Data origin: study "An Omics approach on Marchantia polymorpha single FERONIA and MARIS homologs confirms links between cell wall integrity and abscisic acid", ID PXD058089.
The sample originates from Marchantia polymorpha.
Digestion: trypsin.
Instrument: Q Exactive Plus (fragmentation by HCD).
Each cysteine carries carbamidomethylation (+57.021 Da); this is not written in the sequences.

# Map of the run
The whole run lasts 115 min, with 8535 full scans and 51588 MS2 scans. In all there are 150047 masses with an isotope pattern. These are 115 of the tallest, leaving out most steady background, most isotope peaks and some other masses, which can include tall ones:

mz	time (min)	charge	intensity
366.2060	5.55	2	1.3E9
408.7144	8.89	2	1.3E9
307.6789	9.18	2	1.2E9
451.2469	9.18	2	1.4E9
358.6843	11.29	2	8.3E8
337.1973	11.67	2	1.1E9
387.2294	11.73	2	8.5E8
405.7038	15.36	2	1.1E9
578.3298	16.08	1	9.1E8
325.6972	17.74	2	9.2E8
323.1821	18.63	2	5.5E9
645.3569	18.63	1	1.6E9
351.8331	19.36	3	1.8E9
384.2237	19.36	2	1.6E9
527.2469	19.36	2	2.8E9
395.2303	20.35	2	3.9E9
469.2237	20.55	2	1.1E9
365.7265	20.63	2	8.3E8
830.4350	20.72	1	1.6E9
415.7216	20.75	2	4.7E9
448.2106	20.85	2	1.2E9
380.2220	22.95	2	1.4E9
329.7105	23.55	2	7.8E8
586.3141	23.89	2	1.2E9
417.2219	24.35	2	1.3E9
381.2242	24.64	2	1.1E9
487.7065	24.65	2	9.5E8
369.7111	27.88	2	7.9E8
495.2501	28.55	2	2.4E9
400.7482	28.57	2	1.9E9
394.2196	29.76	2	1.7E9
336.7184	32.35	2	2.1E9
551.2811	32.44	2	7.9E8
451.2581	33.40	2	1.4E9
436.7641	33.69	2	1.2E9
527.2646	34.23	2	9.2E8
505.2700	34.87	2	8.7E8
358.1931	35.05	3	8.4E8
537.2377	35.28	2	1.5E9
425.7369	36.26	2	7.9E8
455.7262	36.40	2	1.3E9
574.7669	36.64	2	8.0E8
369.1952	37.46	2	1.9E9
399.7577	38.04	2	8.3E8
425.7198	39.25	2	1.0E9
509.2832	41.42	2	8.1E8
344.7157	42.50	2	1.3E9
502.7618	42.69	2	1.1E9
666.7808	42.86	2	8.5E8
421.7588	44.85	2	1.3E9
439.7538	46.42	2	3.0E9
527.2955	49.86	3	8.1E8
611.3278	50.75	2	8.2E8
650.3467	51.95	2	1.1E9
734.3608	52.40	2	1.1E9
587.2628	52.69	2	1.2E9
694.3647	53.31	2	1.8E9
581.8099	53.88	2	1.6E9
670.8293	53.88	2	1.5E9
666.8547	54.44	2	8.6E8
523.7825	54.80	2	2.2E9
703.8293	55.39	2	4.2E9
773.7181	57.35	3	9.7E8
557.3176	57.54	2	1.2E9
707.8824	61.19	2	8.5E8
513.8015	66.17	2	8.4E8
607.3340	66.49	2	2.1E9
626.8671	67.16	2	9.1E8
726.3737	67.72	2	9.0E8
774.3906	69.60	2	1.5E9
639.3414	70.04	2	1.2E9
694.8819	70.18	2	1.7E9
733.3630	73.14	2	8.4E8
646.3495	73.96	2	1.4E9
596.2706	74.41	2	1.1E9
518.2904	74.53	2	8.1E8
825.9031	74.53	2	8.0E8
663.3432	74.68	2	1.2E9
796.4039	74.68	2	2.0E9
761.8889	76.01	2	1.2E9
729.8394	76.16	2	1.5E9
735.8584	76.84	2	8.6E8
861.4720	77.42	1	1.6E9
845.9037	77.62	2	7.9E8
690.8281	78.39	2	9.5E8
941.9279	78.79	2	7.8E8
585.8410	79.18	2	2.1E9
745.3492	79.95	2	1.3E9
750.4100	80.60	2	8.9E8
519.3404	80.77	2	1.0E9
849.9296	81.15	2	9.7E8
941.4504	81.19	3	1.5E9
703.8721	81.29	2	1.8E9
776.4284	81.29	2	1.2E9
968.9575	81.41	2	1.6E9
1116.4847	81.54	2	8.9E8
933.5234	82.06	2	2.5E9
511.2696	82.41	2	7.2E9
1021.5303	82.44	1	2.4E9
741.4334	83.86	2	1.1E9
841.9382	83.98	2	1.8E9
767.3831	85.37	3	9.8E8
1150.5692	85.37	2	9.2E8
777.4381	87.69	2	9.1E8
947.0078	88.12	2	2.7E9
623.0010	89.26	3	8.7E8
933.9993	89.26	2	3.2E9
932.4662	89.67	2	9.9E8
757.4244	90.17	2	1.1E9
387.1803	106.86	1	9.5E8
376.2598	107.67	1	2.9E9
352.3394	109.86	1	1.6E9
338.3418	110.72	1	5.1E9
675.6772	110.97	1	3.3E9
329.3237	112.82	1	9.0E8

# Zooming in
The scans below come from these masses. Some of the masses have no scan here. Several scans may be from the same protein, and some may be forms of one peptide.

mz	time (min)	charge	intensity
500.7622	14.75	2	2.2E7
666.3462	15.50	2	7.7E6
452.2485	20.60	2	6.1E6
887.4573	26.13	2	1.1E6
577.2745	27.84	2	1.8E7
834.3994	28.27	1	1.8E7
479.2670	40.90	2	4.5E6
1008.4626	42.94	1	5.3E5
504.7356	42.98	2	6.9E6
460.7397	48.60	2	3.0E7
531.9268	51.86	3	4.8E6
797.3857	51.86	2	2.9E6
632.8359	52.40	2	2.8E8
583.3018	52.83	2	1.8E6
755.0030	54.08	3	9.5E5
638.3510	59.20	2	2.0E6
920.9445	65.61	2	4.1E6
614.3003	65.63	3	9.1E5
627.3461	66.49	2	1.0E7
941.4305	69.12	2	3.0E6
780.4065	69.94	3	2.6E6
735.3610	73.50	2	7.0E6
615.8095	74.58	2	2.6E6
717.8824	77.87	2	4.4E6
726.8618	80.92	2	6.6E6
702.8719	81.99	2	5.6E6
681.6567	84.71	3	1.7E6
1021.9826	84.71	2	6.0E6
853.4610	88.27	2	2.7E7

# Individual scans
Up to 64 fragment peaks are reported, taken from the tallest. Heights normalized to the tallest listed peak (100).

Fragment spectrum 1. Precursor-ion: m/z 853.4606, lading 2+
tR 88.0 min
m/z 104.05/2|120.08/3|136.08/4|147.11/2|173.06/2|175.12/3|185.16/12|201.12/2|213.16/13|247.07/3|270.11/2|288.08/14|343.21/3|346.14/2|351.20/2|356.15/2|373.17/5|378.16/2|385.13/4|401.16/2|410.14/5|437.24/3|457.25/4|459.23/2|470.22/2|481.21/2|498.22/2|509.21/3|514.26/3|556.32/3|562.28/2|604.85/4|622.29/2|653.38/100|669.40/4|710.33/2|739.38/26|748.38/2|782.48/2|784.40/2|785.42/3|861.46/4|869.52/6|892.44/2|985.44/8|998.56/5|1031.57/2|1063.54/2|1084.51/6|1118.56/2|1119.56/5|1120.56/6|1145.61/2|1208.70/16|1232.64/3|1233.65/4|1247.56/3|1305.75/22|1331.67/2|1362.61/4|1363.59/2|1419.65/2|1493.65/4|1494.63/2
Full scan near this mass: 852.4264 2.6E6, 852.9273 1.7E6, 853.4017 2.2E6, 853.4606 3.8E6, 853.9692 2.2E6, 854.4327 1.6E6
Top hit: GDDLPPIESIIVNPAR, confident, 99%
Source protein: Plastid lipid-associated protein/fibrillin conserved domain-containing protein (MARPO_0094s0017, A0A2R6WG58)
Annotation: y12++ at 653.38; y12 at 1305.75; y11 at 1208.70; b3 at 288.08; IV internal at 213.16; IV-CO internal at 185.16; y8 at 869.52; y9 at 998.56; a4 at 373.17; y6 at 669.40; y4 at 457.25; y11++ at 604.85; y5 at 556.32; y3 at 343.21; PPIE internal at 437.24; y1 at 175.12; SI internal at 201.12; b5 at 498.22; b4 at 401.16; y7 at 782.48; b2 at 173.06
Probably co-isolated: FDIDANGILSVTAQDK/2 at m/z 853.93, with y1 at 147.11; y5 at 562.28; y7 at 748.38; y8 at 861.46; y10 at 1031.57; y11 at 1145.61; y13 at 1331.67

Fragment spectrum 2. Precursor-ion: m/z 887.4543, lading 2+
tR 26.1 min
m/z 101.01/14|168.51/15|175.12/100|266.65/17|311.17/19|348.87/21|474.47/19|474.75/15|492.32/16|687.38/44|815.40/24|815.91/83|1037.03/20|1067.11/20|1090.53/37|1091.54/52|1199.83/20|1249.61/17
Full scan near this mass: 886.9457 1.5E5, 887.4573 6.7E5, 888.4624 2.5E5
Top hit: unknown

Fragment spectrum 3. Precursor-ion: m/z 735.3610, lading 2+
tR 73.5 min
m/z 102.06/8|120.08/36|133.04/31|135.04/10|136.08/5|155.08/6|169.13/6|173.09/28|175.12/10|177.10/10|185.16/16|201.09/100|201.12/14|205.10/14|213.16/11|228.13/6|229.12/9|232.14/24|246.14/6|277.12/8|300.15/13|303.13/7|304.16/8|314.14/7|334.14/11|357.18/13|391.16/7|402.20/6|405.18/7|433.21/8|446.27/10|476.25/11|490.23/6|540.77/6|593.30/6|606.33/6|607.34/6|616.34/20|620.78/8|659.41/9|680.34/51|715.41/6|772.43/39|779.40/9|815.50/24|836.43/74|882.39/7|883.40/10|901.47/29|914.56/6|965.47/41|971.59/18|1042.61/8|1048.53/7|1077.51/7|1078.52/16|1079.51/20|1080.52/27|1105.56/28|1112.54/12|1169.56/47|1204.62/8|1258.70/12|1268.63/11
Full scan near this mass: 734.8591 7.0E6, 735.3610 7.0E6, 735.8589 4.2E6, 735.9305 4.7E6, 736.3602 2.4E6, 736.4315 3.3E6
Top hit: AEVGFEGVSM(+15.99)TLGR via the M+1 peak, confident, 99%
Source protein: Plastid lipid-associated protein/fibrillin conserved domain-containing protein (MARPO_0094s0017, A0A2R6WG58)
Annotation: b2 at 201.09; y8 at 836.43; y6 at 680.34; y11 at 1169.56; y9 at 965.47; y8-CH4SO at 772.43; imm F at 120.08; y9-CH4SO at 901.47; y11-CH4SO at 1105.56; a2 at 173.09; y2 at 232.14; y6-CH4SO at 616.34; EV-CO internal at 201.12; GF internal at 205.10; b3 at 300.15; b4 at 357.18; y10 at 1112.54; y12 at 1268.63; GFE internal at 334.14; y4 at 446.27; y1 at 175.12; GF-CO internal at 177.10; y7 at 779.40; EV internal at 229.12; imm E at 102.06; EVGF internal at 433.21; FE internal at 277.12; VGF internal at 304.16; y7-CH4SO at 715.41; y5 at 593.30

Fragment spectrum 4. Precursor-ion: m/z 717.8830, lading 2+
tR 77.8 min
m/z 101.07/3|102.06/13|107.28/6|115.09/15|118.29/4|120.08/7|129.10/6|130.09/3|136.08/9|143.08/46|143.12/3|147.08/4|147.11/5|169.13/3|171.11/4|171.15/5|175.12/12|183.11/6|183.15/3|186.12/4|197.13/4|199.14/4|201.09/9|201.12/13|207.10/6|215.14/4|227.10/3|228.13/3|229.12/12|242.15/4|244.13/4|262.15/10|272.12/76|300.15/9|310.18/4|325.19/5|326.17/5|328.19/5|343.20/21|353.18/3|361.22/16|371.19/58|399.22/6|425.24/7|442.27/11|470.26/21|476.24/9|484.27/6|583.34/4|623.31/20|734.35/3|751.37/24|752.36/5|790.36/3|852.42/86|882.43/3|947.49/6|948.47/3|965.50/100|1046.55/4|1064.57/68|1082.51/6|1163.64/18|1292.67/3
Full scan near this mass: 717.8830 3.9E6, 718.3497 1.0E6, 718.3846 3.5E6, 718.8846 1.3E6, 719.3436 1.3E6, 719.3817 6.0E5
Top hit: AAEVVLTQFDVSR, confident, 99%
Source protein: Exocyst subunit Exo70 family protein (Mp_5g19550, A0AAF6BK44)
Annotation: y8 at 965.50; y7 at 852.42; b3 at 272.12; y9 at 1064.57; b4 at 371.19; b2 at 143.08; y6 at 751.37; b5 at 470.26; a4 at 343.20; y5 at 623.31; y10 at 1163.64; y3 at 361.22; a2 at 115.09; EV-CO internal at 201.12; imm E at 102.06; EV internal at 229.12; y1 at 175.12; a5 at 442.27; y2 at 262.15; y4 at 476.24; AEV internal at 300.15; AE internal at 201.09; imm F at 120.08; AEVV internal at 399.22; y8-H2O at 947.49; VV-CO internal at 171.15; EVV internal at 328.19; VV internal at 199.14; a3 at 244.13; LT-H2O internal at 197.13; y9-H2O at 1046.55; LT internal at 215.14; b6 at 583.34; EVV-H2O internal at 310.18; imm Q at 101.07; y6-NH3 at 734.35; y8-NH3 at 948.47; b4-H2O at 353.18

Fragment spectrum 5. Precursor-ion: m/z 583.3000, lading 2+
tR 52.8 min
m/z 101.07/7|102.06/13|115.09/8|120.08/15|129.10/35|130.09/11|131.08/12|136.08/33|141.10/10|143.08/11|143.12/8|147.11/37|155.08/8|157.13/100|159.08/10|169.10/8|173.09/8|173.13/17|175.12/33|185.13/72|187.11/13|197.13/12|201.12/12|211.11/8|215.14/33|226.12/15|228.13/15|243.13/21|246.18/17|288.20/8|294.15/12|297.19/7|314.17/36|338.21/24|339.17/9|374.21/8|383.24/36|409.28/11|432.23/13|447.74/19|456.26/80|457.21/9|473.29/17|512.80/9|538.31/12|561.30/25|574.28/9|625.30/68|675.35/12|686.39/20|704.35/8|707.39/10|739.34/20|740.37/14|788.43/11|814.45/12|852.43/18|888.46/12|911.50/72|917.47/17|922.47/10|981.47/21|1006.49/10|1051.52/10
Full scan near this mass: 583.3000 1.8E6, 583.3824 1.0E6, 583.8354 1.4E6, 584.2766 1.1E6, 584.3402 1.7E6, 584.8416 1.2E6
Top hit: ALELNPAYM(+15.99)K, confident, 99%
Source protein: Tetratricopeptide repeat protein 1 (Mp_4g15030, A0AAF6BA24)
Annotation: a2 at 157.13; b2 at 185.13; y5 at 625.30; y1 at 147.11; b3 at 314.17; y1-H2O at 129.10; imm Y at 136.08; y5-CH4SO at 561.30; y8 at 981.47; y6 at 739.34; y7 at 852.43; y8-CH4SO at 917.47; imm E at 102.06; y6-CH4SO at 675.35; y2 at 294.15; y1-NH3 at 130.09; y7-CH4SO at 788.43; y3 at 457.21
Probably co-isolated: AALPQNVQGLR/2 at m/z 583.84, with b2 at 143.08; y1 at 175.12; y2 at 288.20; y4 at 473.29; y6 at 686.39; y7 at 814.45; y8 at 911.50

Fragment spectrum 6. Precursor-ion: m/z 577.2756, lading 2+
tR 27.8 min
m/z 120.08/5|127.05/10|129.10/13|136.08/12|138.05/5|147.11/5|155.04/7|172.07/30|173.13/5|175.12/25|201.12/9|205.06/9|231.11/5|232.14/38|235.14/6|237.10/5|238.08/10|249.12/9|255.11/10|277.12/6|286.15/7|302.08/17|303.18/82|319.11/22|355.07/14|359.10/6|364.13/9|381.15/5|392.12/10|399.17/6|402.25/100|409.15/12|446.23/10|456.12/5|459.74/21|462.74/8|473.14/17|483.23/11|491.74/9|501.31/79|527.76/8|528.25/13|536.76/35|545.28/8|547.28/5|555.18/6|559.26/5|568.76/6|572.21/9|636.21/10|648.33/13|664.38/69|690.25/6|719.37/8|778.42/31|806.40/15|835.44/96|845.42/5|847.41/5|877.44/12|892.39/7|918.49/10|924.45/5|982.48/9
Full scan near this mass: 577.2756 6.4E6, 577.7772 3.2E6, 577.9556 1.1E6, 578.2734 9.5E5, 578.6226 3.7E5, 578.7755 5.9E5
Top hit: GNM(+15.99)GNYVVAGR, confident, 99%
Source protein: Plastid lipid-associated protein/fibrillin conserved domain-containing protein (MARPO_0094s0017, A0A2R6WG58)
Annotation: y4 at 402.25; y8 at 835.44; y3 at 303.18; y5 at 501.31; y6 at 664.38; y2 at 232.14; y7 at 778.42; b2 at 172.07; y1 at 175.12; b3 at 319.11; y9-CH4SO++ at 459.74; b5-NH3 at 473.14; b3-NH3 at 302.08; imm Y at 136.08; y9-NH3++ at 483.23; b3-CH4SO at 255.11; b6-NH3 at 636.21; M(+15.99)G internal at 205.06; y9++ at 491.74; y9 at 982.48; b2-NH3 at 155.04; y3-NH3 at 286.15; b4-NH3 at 359.10; precursor-NH3++ at 568.76

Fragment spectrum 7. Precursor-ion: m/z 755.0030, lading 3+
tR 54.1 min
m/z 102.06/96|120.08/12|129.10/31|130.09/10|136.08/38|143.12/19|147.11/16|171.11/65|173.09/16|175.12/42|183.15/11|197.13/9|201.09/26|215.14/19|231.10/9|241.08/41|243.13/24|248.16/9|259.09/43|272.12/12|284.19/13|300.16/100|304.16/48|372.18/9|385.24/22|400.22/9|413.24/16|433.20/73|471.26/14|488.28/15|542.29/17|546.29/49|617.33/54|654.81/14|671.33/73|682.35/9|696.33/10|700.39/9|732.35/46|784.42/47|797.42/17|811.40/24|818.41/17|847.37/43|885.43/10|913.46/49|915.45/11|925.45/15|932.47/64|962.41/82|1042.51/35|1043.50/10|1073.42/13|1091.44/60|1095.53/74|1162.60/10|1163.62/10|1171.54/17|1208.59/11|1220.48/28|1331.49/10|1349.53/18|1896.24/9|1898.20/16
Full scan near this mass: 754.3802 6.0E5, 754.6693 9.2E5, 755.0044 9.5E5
Top hit: KAAEAAELEEEEDDDAIEER via the M+1 peak, confident, 99%
Source protein: Micro-fibrillar-associated protein 1 C-terminal domain-containing protein (AXG93_1864s1410, A0A176WR54)
Annotation: DAI internal at 300.16; imm E at 102.06; y8 at 962.41; b7 at 671.33; y3 at 433.20; y9 at 1091.44; y5 at 617.33; b9 at 913.46; y4 at 546.29; y2 at 304.16; b8 at 784.42; y6 at 732.35; y7 at 847.37; EE internal at 259.09; y1 at 175.12; EE-H2O internal at 241.08; b10 at 1042.51; y10 at 1220.48; AE internal at 201.09; EL internal at 243.13; EL-CO internal at 215.14; y11 at 1349.53; b6 at 542.29; b11 at 1171.54; AE-CO internal at 173.09; b5 at 471.26; y9-H2O at 1073.42; AAE internal at 272.12; EE-CO internal at 231.10; ELE internal at 372.18; b4 at 400.22

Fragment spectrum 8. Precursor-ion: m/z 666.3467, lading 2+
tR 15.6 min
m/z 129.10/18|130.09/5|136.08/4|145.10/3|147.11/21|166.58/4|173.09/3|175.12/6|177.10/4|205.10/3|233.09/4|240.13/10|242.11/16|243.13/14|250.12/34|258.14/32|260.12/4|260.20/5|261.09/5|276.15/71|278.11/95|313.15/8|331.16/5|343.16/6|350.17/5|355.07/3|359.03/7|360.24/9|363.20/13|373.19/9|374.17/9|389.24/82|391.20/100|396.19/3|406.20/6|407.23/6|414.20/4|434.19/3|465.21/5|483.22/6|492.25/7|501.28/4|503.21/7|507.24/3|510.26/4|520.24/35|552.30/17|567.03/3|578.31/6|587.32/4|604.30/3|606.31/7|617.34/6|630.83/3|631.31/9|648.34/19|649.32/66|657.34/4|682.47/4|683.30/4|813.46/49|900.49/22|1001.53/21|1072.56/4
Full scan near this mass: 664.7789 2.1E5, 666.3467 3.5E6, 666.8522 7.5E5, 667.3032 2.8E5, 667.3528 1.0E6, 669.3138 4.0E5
Top hit: ASTATSPVAADGKR, probable, 95%
Source protein: Exocyst subunit Exo70 family protein (Mp_5g19550, A0AAF6BK44)
Annotation: y8 at 813.46; y9 at 900.49; y10 at 1001.53; b3-H2O at 242.11; y3 at 360.24; b4-H2O at 313.15; y1 at 175.12; y6 at 617.34; y8++ at 407.23; y12-H2O++ at 578.31; b4 at 331.16; b5-H2O at 414.20; precursor-H2O++ at 657.34; b3 at 260.12; y12++ at 587.32; y13++ at 630.83

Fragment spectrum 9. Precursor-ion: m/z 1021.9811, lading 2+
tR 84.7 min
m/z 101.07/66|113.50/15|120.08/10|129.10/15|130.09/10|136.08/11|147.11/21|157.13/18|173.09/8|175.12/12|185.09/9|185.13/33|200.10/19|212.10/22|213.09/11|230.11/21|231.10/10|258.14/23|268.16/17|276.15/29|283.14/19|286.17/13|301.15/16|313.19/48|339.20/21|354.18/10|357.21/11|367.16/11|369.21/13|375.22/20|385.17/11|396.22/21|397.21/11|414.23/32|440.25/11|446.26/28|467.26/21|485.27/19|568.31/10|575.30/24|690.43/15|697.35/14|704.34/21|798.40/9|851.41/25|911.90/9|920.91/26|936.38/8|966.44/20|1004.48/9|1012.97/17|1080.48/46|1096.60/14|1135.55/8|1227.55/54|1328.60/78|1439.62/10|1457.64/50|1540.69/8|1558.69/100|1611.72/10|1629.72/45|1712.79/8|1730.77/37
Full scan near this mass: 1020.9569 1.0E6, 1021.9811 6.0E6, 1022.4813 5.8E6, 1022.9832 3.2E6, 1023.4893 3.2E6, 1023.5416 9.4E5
Top hit: LAQTATETFNDFEEAVEK, confident, 99%
Source protein: Exocyst subunit Exo70 family protein (Mp_5g19550, A0AAF6BK44)
Annotation: y13 at 1558.69; y11 at 1328.60; imm Q at 101.07; y10 at 1227.55; y12 at 1457.64; b3 at 313.19; y9 at 1080.48; y14 at 1629.72; y15 at 1730.77; b2 at 185.13; b4 at 414.23; y2 at 276.15; y4 at 446.26; y16-H2O++ at 920.91; y7 at 851.41; y5 at 575.30; y2-H2O at 258.14; QT-H2O internal at 212.10; b5-H2O at 467.26; QT internal at 230.11; y1 at 147.11; b4-H2O at 396.22; y6 at 704.34; y8 at 966.44; y3 at 375.22; AQT-H2O internal at 283.14; b5 at 485.27; AQ internal at 200.10; a2 at 157.13; precursor-H2O++ at 1012.97; AQT internal at 301.15; y1-H2O at 129.10; b7-H2O at 697.35; y3-H2O at 357.21; TE-H2O internal at 213.09; b4-NH3 at 397.21; b6-H2O at 568.31; imm F at 120.08; y1-NH3 at 130.09; y14-H2O at 1611.72; y12-H2O at 1439.62; TE internal at 231.10; b8-H2O at 798.40; y13-H2O at 1540.69; TA internal at 173.09

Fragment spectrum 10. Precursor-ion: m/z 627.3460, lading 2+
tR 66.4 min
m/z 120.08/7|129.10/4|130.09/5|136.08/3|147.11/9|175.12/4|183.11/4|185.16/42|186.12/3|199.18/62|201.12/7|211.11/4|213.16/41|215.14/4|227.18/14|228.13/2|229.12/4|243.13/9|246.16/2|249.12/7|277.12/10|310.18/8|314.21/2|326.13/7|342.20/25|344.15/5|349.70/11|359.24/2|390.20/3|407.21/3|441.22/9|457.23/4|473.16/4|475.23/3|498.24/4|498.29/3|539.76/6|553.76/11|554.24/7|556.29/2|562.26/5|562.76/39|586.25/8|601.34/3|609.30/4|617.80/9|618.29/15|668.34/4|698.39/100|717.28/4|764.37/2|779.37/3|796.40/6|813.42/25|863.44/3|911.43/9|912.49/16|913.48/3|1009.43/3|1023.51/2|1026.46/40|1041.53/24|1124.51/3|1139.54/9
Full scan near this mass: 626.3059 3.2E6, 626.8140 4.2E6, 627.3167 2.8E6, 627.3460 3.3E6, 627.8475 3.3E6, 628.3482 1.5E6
Top hit: VLEVDPGNALAR, confident, 99%
Source protein: Tetratricopeptide repeat protein 1 (Mp_4g15030, A0AAF6BA24)
Annotation: y7 at 698.39; a2 at 185.16; b2 at 213.16; b3 at 342.20; y8 at 813.42; y10 at 1041.53; y9 at 912.49; y7++ at 349.70; LE internal at 243.13; EV-CO internal at 201.12; EVD-H2O internal at 326.13; y8-NH3 at 796.40; EVD internal at 344.15; LE-CO internal at 215.14; EV internal at 229.12; y1 at 175.12; EV-H2O internal at 211.11; y8++ at 407.21; y6 at 601.34; y10-H2O at 1023.51; y3 at 359.24; a3 at 314.21; y2 at 246.16; b5 at 556.29
Probably co-isolated: LLDDQNLMYK/2 at m/z 626.82, with y1 at 147.11; b2 at 227.18; y2 at 310.18; y3 at 441.22; b4 at 457.23; y5 at 668.34; y7 at 911.43; y8 at 1026.46; y9 at 1139.54

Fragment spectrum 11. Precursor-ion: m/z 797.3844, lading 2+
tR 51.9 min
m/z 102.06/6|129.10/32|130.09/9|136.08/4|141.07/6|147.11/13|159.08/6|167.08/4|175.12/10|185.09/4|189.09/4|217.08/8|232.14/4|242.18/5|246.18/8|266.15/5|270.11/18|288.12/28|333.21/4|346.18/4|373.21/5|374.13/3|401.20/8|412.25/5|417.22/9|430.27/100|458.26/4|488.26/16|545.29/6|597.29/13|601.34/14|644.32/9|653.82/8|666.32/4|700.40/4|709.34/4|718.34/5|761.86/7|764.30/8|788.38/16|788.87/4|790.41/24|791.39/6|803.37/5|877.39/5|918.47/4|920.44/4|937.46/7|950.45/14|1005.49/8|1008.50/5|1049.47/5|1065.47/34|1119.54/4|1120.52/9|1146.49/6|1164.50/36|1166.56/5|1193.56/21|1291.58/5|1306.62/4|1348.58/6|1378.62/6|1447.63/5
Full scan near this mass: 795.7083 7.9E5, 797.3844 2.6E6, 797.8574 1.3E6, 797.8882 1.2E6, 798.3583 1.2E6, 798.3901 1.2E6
Top hit: ASELKDFEEDPSVK, confident, 99%
Source protein: Tetratricopeptide repeat protein 1 (Mp_4g15030, A0AAF6BA24)
Annotation: y4 at 430.27; b10 at 1164.50; y9 at 1065.47; y1-H2O at 129.10; b3 at 288.12; y10 at 1193.56; b3-H2O at 270.11; precursor-H2O++ at 788.38; y8 at 950.45; y10++ at 597.29; y1 at 147.11; b6 at 644.32; y1-NH3 at 130.09; b4 at 401.20; y2 at 246.18; y11++ at 653.82; SE internal at 217.08; y13++ at 761.86; b2 at 159.08; b12 at 1348.58; b7 at 791.39; b2-H2O at 141.07; b10-H2O at 1146.49; imm E at 102.06; y5 at 545.29; a4 at 373.21; y4-H2O at 412.25; LK internal at 242.18; y7 at 803.37; b13 at 1447.63; y12++ at 718.34; b9 at 1049.47; y12-H2O++ at 709.34; b8 at 920.44; PS-H2O internal at 167.08; PS internal at 185.09; SE-CO internal at 189.09; y3 at 333.21; SELK internal at 458.26; precursor-NH3++ at 788.87

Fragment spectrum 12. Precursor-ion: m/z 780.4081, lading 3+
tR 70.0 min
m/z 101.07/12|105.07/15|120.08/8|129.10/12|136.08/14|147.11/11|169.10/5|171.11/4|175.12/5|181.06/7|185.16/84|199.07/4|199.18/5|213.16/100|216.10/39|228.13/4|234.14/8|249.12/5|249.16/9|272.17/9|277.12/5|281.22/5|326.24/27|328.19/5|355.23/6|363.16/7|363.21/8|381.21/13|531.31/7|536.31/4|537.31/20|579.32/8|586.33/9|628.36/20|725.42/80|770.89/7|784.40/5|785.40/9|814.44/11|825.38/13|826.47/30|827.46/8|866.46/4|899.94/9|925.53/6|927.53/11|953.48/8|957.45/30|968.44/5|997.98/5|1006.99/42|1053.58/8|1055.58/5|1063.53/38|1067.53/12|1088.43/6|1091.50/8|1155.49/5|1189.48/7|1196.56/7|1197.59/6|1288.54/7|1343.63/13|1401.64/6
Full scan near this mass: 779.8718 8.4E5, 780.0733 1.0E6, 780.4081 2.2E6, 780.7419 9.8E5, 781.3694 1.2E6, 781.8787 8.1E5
Top hit: VLIVDEEDDEKQVTPPPSSLK via the M+1 peak, confident, 99%
Source protein: Tetratricopeptide repeat protein 1 (Mp_4g15030, A0AAF6BA24)
Annotation: b2 at 213.16; a2 at 185.16; y7 at 725.42; y18++ at 1006.99; y19++ at 1063.53; y17++ at 957.45; y8 at 826.47; b3 at 326.24; y6 at 628.36; y1-H2O at 129.10; imm Q at 101.07; y1 at 147.11; y16++ at 899.94; y7++ at 363.21; y10 at 1053.58; y5 at 531.31; y14++ at 770.89; y9 at 925.53; y18-H2O++ at 997.98; IVD internal at 328.19; QV internal at 228.13

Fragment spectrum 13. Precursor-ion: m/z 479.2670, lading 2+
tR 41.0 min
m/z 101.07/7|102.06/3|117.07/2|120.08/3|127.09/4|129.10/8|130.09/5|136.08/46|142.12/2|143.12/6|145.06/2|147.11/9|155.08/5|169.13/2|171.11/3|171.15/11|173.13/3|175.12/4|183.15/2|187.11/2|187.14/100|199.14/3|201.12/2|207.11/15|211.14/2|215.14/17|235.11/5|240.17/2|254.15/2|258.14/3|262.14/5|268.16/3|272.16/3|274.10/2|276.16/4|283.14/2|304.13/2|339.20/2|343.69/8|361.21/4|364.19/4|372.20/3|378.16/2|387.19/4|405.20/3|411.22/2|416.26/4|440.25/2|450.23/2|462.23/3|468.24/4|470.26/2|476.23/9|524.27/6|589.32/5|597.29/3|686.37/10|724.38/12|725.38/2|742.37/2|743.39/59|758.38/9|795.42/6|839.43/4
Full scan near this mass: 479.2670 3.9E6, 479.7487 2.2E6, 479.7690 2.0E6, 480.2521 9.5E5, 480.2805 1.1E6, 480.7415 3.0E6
Top hit: TLGPLAEEK, confident, 99%
Source protein: Tetratricopeptide repeat protein 1 (Mp_4g15030, A0AAF6BA24)
Annotation: a2 at 187.14; y7 at 743.39; b2 at 215.14; y6 at 686.37; y1 at 147.11; y4 at 476.23; y1-H2O at 129.10; y6++ at 343.69; LG-CO internal at 143.12; GP internal at 155.08; y5 at 589.32; y1-NH3 at 130.09; y2 at 276.16; y3-H2O at 387.19; GP-CO internal at 127.09; y3 at 405.20; y2-H2O at 258.14; LGP internal at 268.16; b3 at 272.16; y7++ at 372.20; LG internal at 171.11; imm E at 102.06; y7-H2O at 725.38; GPLA internal at 339.20; precursor-H2O++ at 470.26; b3-H2O at 254.15; PL-CO internal at 183.15; PL internal at 211.14; PLAE internal at 411.22
Probably co-isolated: YASIYVDK/2 at m/z 479.75, with b2 at 235.11; y2 at 262.14; y3 at 361.21; y4 at 524.27; y6 at 724.38; y7 at 795.42

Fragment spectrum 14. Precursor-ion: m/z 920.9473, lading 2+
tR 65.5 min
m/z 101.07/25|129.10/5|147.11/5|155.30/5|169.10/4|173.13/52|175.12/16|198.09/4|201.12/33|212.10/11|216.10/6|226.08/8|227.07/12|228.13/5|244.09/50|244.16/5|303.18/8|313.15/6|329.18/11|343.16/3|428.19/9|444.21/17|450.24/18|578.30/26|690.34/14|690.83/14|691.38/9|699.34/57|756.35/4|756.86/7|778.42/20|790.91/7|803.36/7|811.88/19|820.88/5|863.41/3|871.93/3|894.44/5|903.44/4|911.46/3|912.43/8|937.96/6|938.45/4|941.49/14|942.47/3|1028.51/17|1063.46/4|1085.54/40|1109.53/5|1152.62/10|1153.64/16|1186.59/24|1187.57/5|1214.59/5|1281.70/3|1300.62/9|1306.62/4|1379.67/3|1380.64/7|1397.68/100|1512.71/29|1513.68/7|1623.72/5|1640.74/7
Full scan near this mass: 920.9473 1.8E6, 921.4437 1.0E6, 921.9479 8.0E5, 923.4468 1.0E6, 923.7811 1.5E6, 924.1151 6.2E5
Top hit: TVQDPNTGSYSIQFQR, confident, 99%
Source protein: Tetratricopeptide repeat protein 1 (Mp_4g15030, A0AAF6BA24)
Annotation: y12 at 1397.68; y12++ at 699.34; a2 at 173.13; QD internal at 244.09; y9 at 1085.54; b2 at 201.12; y13 at 1512.71; y4 at 578.30; imm Q at 101.07; y10 at 1186.59; y6 at 778.42; y14-H2O++ at 811.88; y3 at 450.24; y8 at 1028.51; b4 at 444.21; y1 at 175.12; y12-NH3++ at 690.83; y12-H2O++ at 690.34; y7 at 941.49; b3 at 329.18; PN internal at 212.10; y11 at 1300.62; y5 at 691.38; precursor-NH3++ at 912.43; y2 at 303.18; y14 at 1640.74; y13++ at 756.86; y12-NH3 at 1380.64; PNT internal at 313.15; NT internal at 216.10; VQ internal at 228.13; y14++ at 820.88; y14-NH3 at 1623.72; b10 at 1063.46; b7 at 756.35; NT-H2O internal at 198.09; VQD internal at 343.16; y12-H2O at 1379.67

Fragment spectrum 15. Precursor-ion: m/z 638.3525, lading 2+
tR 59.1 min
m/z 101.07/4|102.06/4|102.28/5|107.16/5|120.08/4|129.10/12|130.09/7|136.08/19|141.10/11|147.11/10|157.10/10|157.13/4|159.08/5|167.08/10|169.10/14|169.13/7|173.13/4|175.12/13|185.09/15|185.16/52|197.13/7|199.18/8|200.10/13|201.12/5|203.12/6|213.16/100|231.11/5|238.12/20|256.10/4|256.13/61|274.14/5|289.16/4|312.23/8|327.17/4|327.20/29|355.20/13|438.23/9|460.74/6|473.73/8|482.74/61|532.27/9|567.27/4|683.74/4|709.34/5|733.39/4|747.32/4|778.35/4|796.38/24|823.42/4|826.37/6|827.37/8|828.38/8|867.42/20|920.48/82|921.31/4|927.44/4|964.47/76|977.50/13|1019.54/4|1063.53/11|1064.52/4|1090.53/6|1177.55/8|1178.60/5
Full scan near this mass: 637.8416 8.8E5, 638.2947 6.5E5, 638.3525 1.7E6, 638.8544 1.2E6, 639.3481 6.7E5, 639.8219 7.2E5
Top hit: LVVPASAAEGYAK, confident, 99%
Source protein: FAD-binding PCMH-type domain-containing protein (AXG93_2675s1280, A0A176VP66)
Annotation: b2 at 213.16; y10 at 964.47; PAS internal at 256.13; y10++ at 482.74; a2 at 185.16; y8 at 796.38; PAS-H2O internal at 238.12; y9 at 867.42; imm Y at 136.08; PA internal at 169.10; VPAS internal at 355.20; y1-H2O at 129.10; y11 at 1063.53; PA-CO internal at 141.10; y1 at 147.11; y11++ at 532.27; y4 at 438.23; b3 at 312.23; y10-H2O++ at 473.73; y1-NH3 at 130.09; VP internal at 197.13; VP-CO internal at 169.13; AS internal at 159.08; y7 at 709.34; y2-NH3 at 201.12; PASA internal at 327.17; y5 at 567.27; imm E at 102.06

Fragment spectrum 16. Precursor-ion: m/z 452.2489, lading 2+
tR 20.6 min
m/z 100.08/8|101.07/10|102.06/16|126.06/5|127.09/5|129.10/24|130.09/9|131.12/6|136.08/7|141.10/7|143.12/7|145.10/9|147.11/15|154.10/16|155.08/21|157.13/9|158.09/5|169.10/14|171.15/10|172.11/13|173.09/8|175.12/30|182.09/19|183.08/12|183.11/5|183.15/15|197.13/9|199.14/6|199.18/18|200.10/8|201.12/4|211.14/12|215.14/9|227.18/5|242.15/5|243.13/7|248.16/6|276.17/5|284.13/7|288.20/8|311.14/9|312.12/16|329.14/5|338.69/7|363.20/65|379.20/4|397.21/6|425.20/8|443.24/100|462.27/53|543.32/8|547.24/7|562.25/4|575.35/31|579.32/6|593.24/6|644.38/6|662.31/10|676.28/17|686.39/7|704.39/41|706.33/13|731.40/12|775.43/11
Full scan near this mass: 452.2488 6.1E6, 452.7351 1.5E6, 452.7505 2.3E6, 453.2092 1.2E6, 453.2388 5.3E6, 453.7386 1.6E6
Top hit: QAELVSTR, confident, 99%
Source protein: Micro-fibrillar-associated protein 1 C-terminal domain-containing protein (AXG93_1864s1410, A0A176WR54)
Annotation: precursor-H2O++ at 443.24; y3 at 363.20; y4 at 462.27; y6 at 704.39; y5 at 575.35; y1 at 175.12; b2-H2O at 182.09; b3-NH3 at 312.12; imm E at 102.06; a2 at 172.11; b2-NH3 at 183.08; y7 at 775.43; a1 at 101.07; b3-H2O at 311.14; EL-CO internal at 215.14; b4-NH3 at 425.20; b2 at 200.10; y6-H2O at 686.39; EL internal at 243.13; y1-NH3 at 158.09; y2 at 276.17; b3 at 329.14

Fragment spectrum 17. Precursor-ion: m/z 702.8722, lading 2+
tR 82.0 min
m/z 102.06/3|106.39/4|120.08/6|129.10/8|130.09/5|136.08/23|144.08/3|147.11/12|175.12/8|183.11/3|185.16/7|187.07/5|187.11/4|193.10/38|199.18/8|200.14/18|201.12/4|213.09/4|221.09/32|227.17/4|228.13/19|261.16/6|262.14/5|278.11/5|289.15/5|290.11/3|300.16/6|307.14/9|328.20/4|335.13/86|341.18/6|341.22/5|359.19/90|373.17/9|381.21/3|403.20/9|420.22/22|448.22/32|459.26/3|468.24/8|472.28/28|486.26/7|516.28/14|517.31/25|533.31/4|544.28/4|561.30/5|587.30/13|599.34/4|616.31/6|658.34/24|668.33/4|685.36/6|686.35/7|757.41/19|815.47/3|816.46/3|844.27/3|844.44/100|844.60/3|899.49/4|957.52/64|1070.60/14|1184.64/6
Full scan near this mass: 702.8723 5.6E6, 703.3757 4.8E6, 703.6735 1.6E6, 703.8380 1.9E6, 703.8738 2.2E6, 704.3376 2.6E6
Top hit: GYNLISVADLPDK, confident, 99%
Source protein: alpha-glucosidase (AXG93_2210s1050, A0A176VXZ3)
Annotation: y8 at 844.44; y3 at 359.19; b3 at 335.13; y9 at 957.52; a2 at 193.10; b2 at 221.09; b4 at 448.22; y4 at 472.28; y6 at 658.34; imm Y at 136.08; a4 at 420.22; y7 at 757.41; NL internal at 228.13; NL-CO internal at 200.14; y10 at 1070.60; y5 at 587.30; y1 at 147.11; SVAD internal at 373.17; a3 at 307.14; y1-H2O at 129.10; LI-CO internal at 199.18; y3-H2O at 341.18; y11 at 1184.64; ADL internal at 300.16; y1-NH3 at 130.09; y2 at 262.14; NLI internal at 341.22; b5 at 561.30; YN internal at 278.11; AD internal at 187.07; b5-NH3 at 544.28; a5 at 533.31; SV internal at 187.11; LI internal at 227.17; PD internal at 213.09; IS internal at 201.12; IS-H2O internal at 183.11

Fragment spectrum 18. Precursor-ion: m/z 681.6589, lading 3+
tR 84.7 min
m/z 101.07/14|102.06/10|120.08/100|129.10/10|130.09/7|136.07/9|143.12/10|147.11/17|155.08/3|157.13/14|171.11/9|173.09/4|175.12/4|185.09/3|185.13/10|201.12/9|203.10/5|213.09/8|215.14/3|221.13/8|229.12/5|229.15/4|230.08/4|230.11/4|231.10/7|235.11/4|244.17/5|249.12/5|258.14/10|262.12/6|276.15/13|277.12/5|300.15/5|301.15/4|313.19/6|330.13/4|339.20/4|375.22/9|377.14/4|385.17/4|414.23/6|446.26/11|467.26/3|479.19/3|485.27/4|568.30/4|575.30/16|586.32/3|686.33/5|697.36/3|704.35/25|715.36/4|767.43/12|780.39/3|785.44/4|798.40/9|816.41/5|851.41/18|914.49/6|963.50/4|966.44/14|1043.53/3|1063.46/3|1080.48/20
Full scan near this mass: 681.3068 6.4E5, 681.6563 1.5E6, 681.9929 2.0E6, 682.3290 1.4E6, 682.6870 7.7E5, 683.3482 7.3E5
Same neutral mass as scan 9, at another charge and at about the same time. Recurring here: that scan's y2, y3, y4, y5, y6, y7, y8 and y9.
Top hit: LAQTATETFNDFEEAVEK, confident, 99%
Source protein: Exocyst subunit Exo70 family protein (Mp_5g19550, A0AAF6BK44)
Annotation: imm F at 120.08; y6 at 704.35; y9 at 1080.48; y7 at 851.41; y1 at 147.11; y5 at 575.30; y8 at 966.44; imm Q at 101.07; a2 at 157.13; y2 at 276.15; y4 at 446.26; y2-H2O at 258.14; imm E at 102.06; y1-H2O at 129.10; b2 at 185.13; AV-CO internal at 143.12; b8-H2O at 798.40; y3 at 375.22; AV internal at 171.11; VE-CO internal at 201.12; TF-CO internal at 221.13; TE-H2O internal at 213.09; y1-NH3 at 130.09; TE internal at 231.10; b3 at 313.19; b4 at 414.23; FN internal at 262.12; VE internal at 229.12; FE internal at 277.12; EAV internal at 300.15; b8 at 816.41; y6-H2O at 686.33; TF internal at 249.12; TE-CO internal at 203.10; b5 at 485.27; ND internal at 230.08; AQT internal at 301.15; b6-H2O at 568.30; QT internal at 230.11; FND internal at 377.14; EEA internal at 330.13; b7 at 715.36; TA internal at 173.09; y9-NH3 at 1063.46; TA-H2O internal at 155.08; b5-H2O at 467.26; b6 at 586.32; b7-H2O at 697.36

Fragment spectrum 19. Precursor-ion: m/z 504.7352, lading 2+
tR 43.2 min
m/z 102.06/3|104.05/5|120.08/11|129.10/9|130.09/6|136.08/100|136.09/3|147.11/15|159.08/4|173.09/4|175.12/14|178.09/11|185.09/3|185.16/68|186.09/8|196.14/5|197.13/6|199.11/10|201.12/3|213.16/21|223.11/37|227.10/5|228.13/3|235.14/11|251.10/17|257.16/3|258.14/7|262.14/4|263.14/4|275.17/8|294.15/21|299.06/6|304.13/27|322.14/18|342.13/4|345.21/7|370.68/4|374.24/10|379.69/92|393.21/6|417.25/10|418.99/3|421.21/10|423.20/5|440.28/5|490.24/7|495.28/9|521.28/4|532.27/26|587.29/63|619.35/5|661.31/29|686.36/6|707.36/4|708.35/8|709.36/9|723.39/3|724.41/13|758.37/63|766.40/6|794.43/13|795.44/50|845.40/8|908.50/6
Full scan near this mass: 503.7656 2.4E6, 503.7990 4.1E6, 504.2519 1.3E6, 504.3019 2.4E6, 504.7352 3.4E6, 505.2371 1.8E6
Top hit: YSPEDLER, confident, 99%
Source protein: Exocyst subunit Exo70 family protein (Mp_5g19550, A0AAF6BK44)
Annotation: imm Y at 136.08; y6++ at 379.69; y6 at 758.37; a2 at 223.11; y5 at 661.31; y4 at 532.27; b2 at 251.10; y1 at 175.12; y3 at 417.25; PE-CO internal at 199.11; y7 at 845.40; PE internal at 227.10; y7++ at 423.20; PED internal at 342.13; y6-H2O++ at 370.68; SP internal at 185.09; imm E at 102.06

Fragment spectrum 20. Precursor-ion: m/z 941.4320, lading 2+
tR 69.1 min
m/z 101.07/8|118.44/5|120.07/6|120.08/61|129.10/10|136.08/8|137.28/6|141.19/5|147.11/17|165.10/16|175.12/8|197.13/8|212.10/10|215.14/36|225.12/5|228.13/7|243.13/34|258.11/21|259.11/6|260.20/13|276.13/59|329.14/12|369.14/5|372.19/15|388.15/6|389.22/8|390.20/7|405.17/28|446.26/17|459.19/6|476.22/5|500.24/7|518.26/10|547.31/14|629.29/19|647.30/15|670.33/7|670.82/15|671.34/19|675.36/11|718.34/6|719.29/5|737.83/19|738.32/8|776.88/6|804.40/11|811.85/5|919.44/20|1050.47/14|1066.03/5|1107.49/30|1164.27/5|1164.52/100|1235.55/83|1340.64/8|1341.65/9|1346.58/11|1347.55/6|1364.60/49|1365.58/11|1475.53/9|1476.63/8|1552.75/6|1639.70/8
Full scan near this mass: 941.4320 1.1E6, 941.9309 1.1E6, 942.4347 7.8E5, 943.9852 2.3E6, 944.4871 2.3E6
Top hit: EIFQEAGGMDEQTGEIK, confident, 99%
Source protein: Plastid lipid-associated protein/fibrillin conserved domain-containing protein (MARPO_0094s0017, A0A2R6WG58)
Annotation: y11 at 1164.52; y12 at 1235.55; imm F at 120.08; FQ internal at 276.13; y13 at 1364.60; a2 at 215.14; b2 at 243.13; y10 at 1107.49; FQE internal at 405.17; QE internal at 258.11; y8 at 919.44; y14-H2O++ at 737.83; b5-H2O at 629.29; y1 at 147.11; y4 at 446.26; b5 at 647.30; b3-H2O at 372.19; y5 at 547.31; y9 at 1050.47; y2 at 260.20; QEA internal at 329.14; y13-H2O at 1346.58; y7 at 804.40; y6 at 675.36; b4 at 518.26; y1-H2O at 129.10; IFQ internal at 389.22; y14-NH3++ at 738.32; imm Q at 101.07; b3 at 390.20; b6 at 718.34; b2-H2O at 225.12; y15-NH3++ at 811.85

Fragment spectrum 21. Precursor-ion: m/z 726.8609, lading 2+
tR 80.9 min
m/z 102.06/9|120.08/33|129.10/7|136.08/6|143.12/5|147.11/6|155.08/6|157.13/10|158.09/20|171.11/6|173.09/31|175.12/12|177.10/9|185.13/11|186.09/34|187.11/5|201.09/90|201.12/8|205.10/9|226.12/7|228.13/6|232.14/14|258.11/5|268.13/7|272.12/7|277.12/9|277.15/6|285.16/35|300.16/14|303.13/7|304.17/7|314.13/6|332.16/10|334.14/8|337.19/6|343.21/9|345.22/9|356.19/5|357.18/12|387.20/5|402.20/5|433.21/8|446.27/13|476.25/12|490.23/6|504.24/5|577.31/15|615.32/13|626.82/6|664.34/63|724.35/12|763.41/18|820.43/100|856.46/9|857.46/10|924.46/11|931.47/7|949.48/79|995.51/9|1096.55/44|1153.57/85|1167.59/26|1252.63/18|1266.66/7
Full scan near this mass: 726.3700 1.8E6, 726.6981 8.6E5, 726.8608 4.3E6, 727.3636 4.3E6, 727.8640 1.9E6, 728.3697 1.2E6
Top hit: AEVGFEGVSMTLGR, confident, 99%
Source protein: Plastid lipid-associated protein/fibrillin conserved domain-containing protein (MARPO_0094s0017, A0A2R6WG58)
Annotation: y8 at 820.43; b2 at 201.09; y11 at 1153.57; y9 at 949.48; y6 at 664.34; y10 at 1096.55; imm F at 120.08; a2 at 173.09; y1-NH3 at 158.09; y7 at 763.41; y12 at 1252.63; y5 at 577.31; b3 at 300.16; y2 at 232.14; y4 at 446.27; b4 at 357.18; y1 at 175.12; a5 at 476.25; GF internal at 205.10; y3 at 345.22; GF-CO internal at 177.10; imm E at 102.06; FE internal at 277.12; EVGF internal at 433.21; GFE internal at 334.14; y9-H2O at 931.47; VGF internal at 304.17; LG internal at 171.11; y12++ at 626.82; VS internal at 187.11; b5 at 504.24; LG-CO internal at 143.12

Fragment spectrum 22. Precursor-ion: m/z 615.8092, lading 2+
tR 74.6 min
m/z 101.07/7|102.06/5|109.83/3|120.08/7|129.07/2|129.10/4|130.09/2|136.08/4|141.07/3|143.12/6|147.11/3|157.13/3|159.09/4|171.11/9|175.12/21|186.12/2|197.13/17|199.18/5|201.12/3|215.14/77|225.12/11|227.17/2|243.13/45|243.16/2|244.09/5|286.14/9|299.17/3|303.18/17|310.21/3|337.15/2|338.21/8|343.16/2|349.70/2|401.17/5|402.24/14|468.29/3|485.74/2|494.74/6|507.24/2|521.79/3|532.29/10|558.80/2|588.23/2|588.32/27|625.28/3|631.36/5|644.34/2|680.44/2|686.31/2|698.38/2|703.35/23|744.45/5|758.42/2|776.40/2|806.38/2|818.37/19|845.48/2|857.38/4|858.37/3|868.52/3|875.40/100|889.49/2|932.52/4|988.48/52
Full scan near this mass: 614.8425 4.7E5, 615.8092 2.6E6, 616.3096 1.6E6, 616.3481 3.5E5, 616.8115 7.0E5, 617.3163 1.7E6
Top hit: ELLGDDWVQR, confident, 99%
Source protein: Exocyst subunit Exo70 family protein (Mp_5g19550, A0AAF6BK44)
Annotation: y7 at 875.40; a2 at 215.14; y8 at 988.48; b2 at 243.13; y4 at 588.32; y5 at 703.35; y1 at 175.12; y6 at 818.37; y2 at 303.18; y3 at 402.24; b2-H2O at 225.12; LGD internal at 286.14; b3-H2O at 338.21; imm Q at 101.07; y8++ at 494.74; LGDD internal at 401.17; a1 at 102.06; LL-CO internal at 199.18; imm W at 159.09; y7-H2O at 857.38; y7-NH3 at 858.37; b6-H2O at 625.28; y8-H2O++ at 485.74; LL internal at 227.17
Probably co-isolated: GLQSTLVPM(+15.99)LR/2 at m/z 615.85, with b2 at 171.11; b3 at 299.17; y4 at 532.29; y5 at 631.36; y8 at 932.52

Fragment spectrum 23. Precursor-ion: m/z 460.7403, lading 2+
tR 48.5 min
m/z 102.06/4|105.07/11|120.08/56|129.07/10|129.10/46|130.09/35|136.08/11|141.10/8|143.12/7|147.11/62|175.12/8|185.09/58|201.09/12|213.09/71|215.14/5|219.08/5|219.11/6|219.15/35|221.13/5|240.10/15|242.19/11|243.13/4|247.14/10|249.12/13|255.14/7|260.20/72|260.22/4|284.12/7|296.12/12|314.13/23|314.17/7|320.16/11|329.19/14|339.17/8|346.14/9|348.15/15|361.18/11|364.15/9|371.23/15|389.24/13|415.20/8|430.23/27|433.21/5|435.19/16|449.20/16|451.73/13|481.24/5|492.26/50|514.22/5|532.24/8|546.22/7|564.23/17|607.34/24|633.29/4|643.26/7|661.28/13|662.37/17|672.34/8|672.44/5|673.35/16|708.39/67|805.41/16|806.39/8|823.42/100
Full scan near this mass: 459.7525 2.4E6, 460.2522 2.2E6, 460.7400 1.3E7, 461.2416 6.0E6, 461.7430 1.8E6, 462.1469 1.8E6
Top hit: none found

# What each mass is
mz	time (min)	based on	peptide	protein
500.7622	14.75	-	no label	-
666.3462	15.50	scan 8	ASTATSPVAADGKR	Exocyst subunit Exo70 family protein (A0AAF6BK44)
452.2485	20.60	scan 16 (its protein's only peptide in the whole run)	QAELVSTR	Micro-fibrillar-associated protein 1 C-terminal domain-containing protein (A0A176WR54) (rests on one peptide)
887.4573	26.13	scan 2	no label	-
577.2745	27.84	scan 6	GNM(+15.99)GNYVVAGR	Plastid lipid-associated protein/fibrillin conserved domain-containing protein (A0A2R6WG58)
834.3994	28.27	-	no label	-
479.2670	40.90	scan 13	TLGPLAEEK	Tetratricopeptide repeat protein 1 (A0AAF6BA24)
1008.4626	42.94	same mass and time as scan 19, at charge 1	YSPEDLER	Exocyst subunit Exo70 family protein (A0AAF6BK44)
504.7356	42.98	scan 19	YSPEDLER	Exocyst subunit Exo70 family protein (A0AAF6BK44)
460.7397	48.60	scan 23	no label	-
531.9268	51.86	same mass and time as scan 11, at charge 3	ASELKDFEEDPSVK	Tetratricopeptide repeat protein 1 (A0AAF6BA24)
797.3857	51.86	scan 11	ASELKDFEEDPSVK	Tetratricopeptide repeat protein 1 (A0AAF6BA24)
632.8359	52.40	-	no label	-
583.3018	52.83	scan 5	ALELNPAYM(+15.99)K	Tetratricopeptide repeat protein 1 (A0AAF6BA24)
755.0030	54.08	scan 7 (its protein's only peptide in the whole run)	KAAEAAELEEEEDDDAIEER via the M+1 peak	Micro-fibrillar-associated protein 1 C-terminal domain-containing protein (A0A176WR54) (rests on one peptide)
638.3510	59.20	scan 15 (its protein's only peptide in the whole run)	LVVPASAAEGYAK	FAD-binding PCMH-type domain-containing protein (A0A176VP66) (rests on one peptide)
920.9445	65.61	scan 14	TVQDPNTGSYSIQFQR	Tetratricopeptide repeat protein 1 (A0AAF6BA24)
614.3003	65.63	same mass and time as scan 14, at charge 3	TVQDPNTGSYSIQFQR	Tetratricopeptide repeat protein 1 (A0AAF6BA24)
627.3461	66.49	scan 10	VLEVDPGNALAR	Tetratricopeptide repeat protein 1 (A0AAF6BA24)
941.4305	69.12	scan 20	EIFQEAGGMDEQTGEIK	Plastid lipid-associated protein/fibrillin conserved domain-containing protein (A0A2R6WG58)
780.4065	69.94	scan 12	VLIVDEEDDEKQVTPPPSSLK via the M+1 peak	Tetratricopeptide repeat protein 1 (A0AAF6BA24)
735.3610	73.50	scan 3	AEVGFEGVSM(+15.99)TLGR via the M+1 peak	Plastid lipid-associated protein/fibrillin conserved domain-containing protein (A0A2R6WG58)
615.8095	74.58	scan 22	ELLGDDWVQR	Exocyst subunit Exo70 family protein (A0AAF6BK44)
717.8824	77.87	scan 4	AAEVVLTQFDVSR	Exocyst subunit Exo70 family protein (A0AAF6BK44)
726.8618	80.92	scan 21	AEVGFEGVSMTLGR	Plastid lipid-associated protein/fibrillin conserved domain-containing protein (A0A2R6WG58)
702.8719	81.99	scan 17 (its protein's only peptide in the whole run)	GYNLISVADLPDK	alpha-glucosidase (A0A176VXZ3) (rests on one peptide)
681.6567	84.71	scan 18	LAQTATETFNDFEEAVEK	Exocyst subunit Exo70 family protein (A0AAF6BK44)
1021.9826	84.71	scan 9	LAQTATETFNDFEEAVEK	Exocyst subunit Exo70 family protein (A0AAF6BK44)
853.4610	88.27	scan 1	GDDLPPIESIIVNPAR	Plastid lipid-associated protein/fibrillin conserved domain-containing protein (A0A2R6WG58)

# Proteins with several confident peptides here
- Scans 1, 3, 6, 20 and 21: 4 peptides of Plastid lipid-associated protein/fibrillin conserved domain-containing protein (MARPO_0094s0017, A0A2R6WG58). These scans cover residues 167-180, 226-241, 273-289 and 315-325 of its 338 residues.
- Scans 4, 8, 9, 18, 19 and 22: 5 peptides of Exocyst subunit Exo70 family protein (Mp_5g19550, A0AAF6BK44). These scans cover residues 72-84, 172-185, 379-396, 496-505 and 626-633 of its 649 residues.
- Scans 5, 10, 11, 12, 13 and 14: 6 peptides of Tetratricopeptide repeat protein 1 (Mp_4g15030, A0AAF6BA24). These scans cover residues 2-22, 174-187, 217-226, 251-262, 267-275 and 307-322 of its 322 residues.
- Scans 7 and 16: 2 peptides of Micro-fibrillar-associated protein 1 C-terminal domain-containing protein (AXG93_1864s1410, A0A176WR54). These scans cover residues 103-110 and 115-134 of its 436 residues.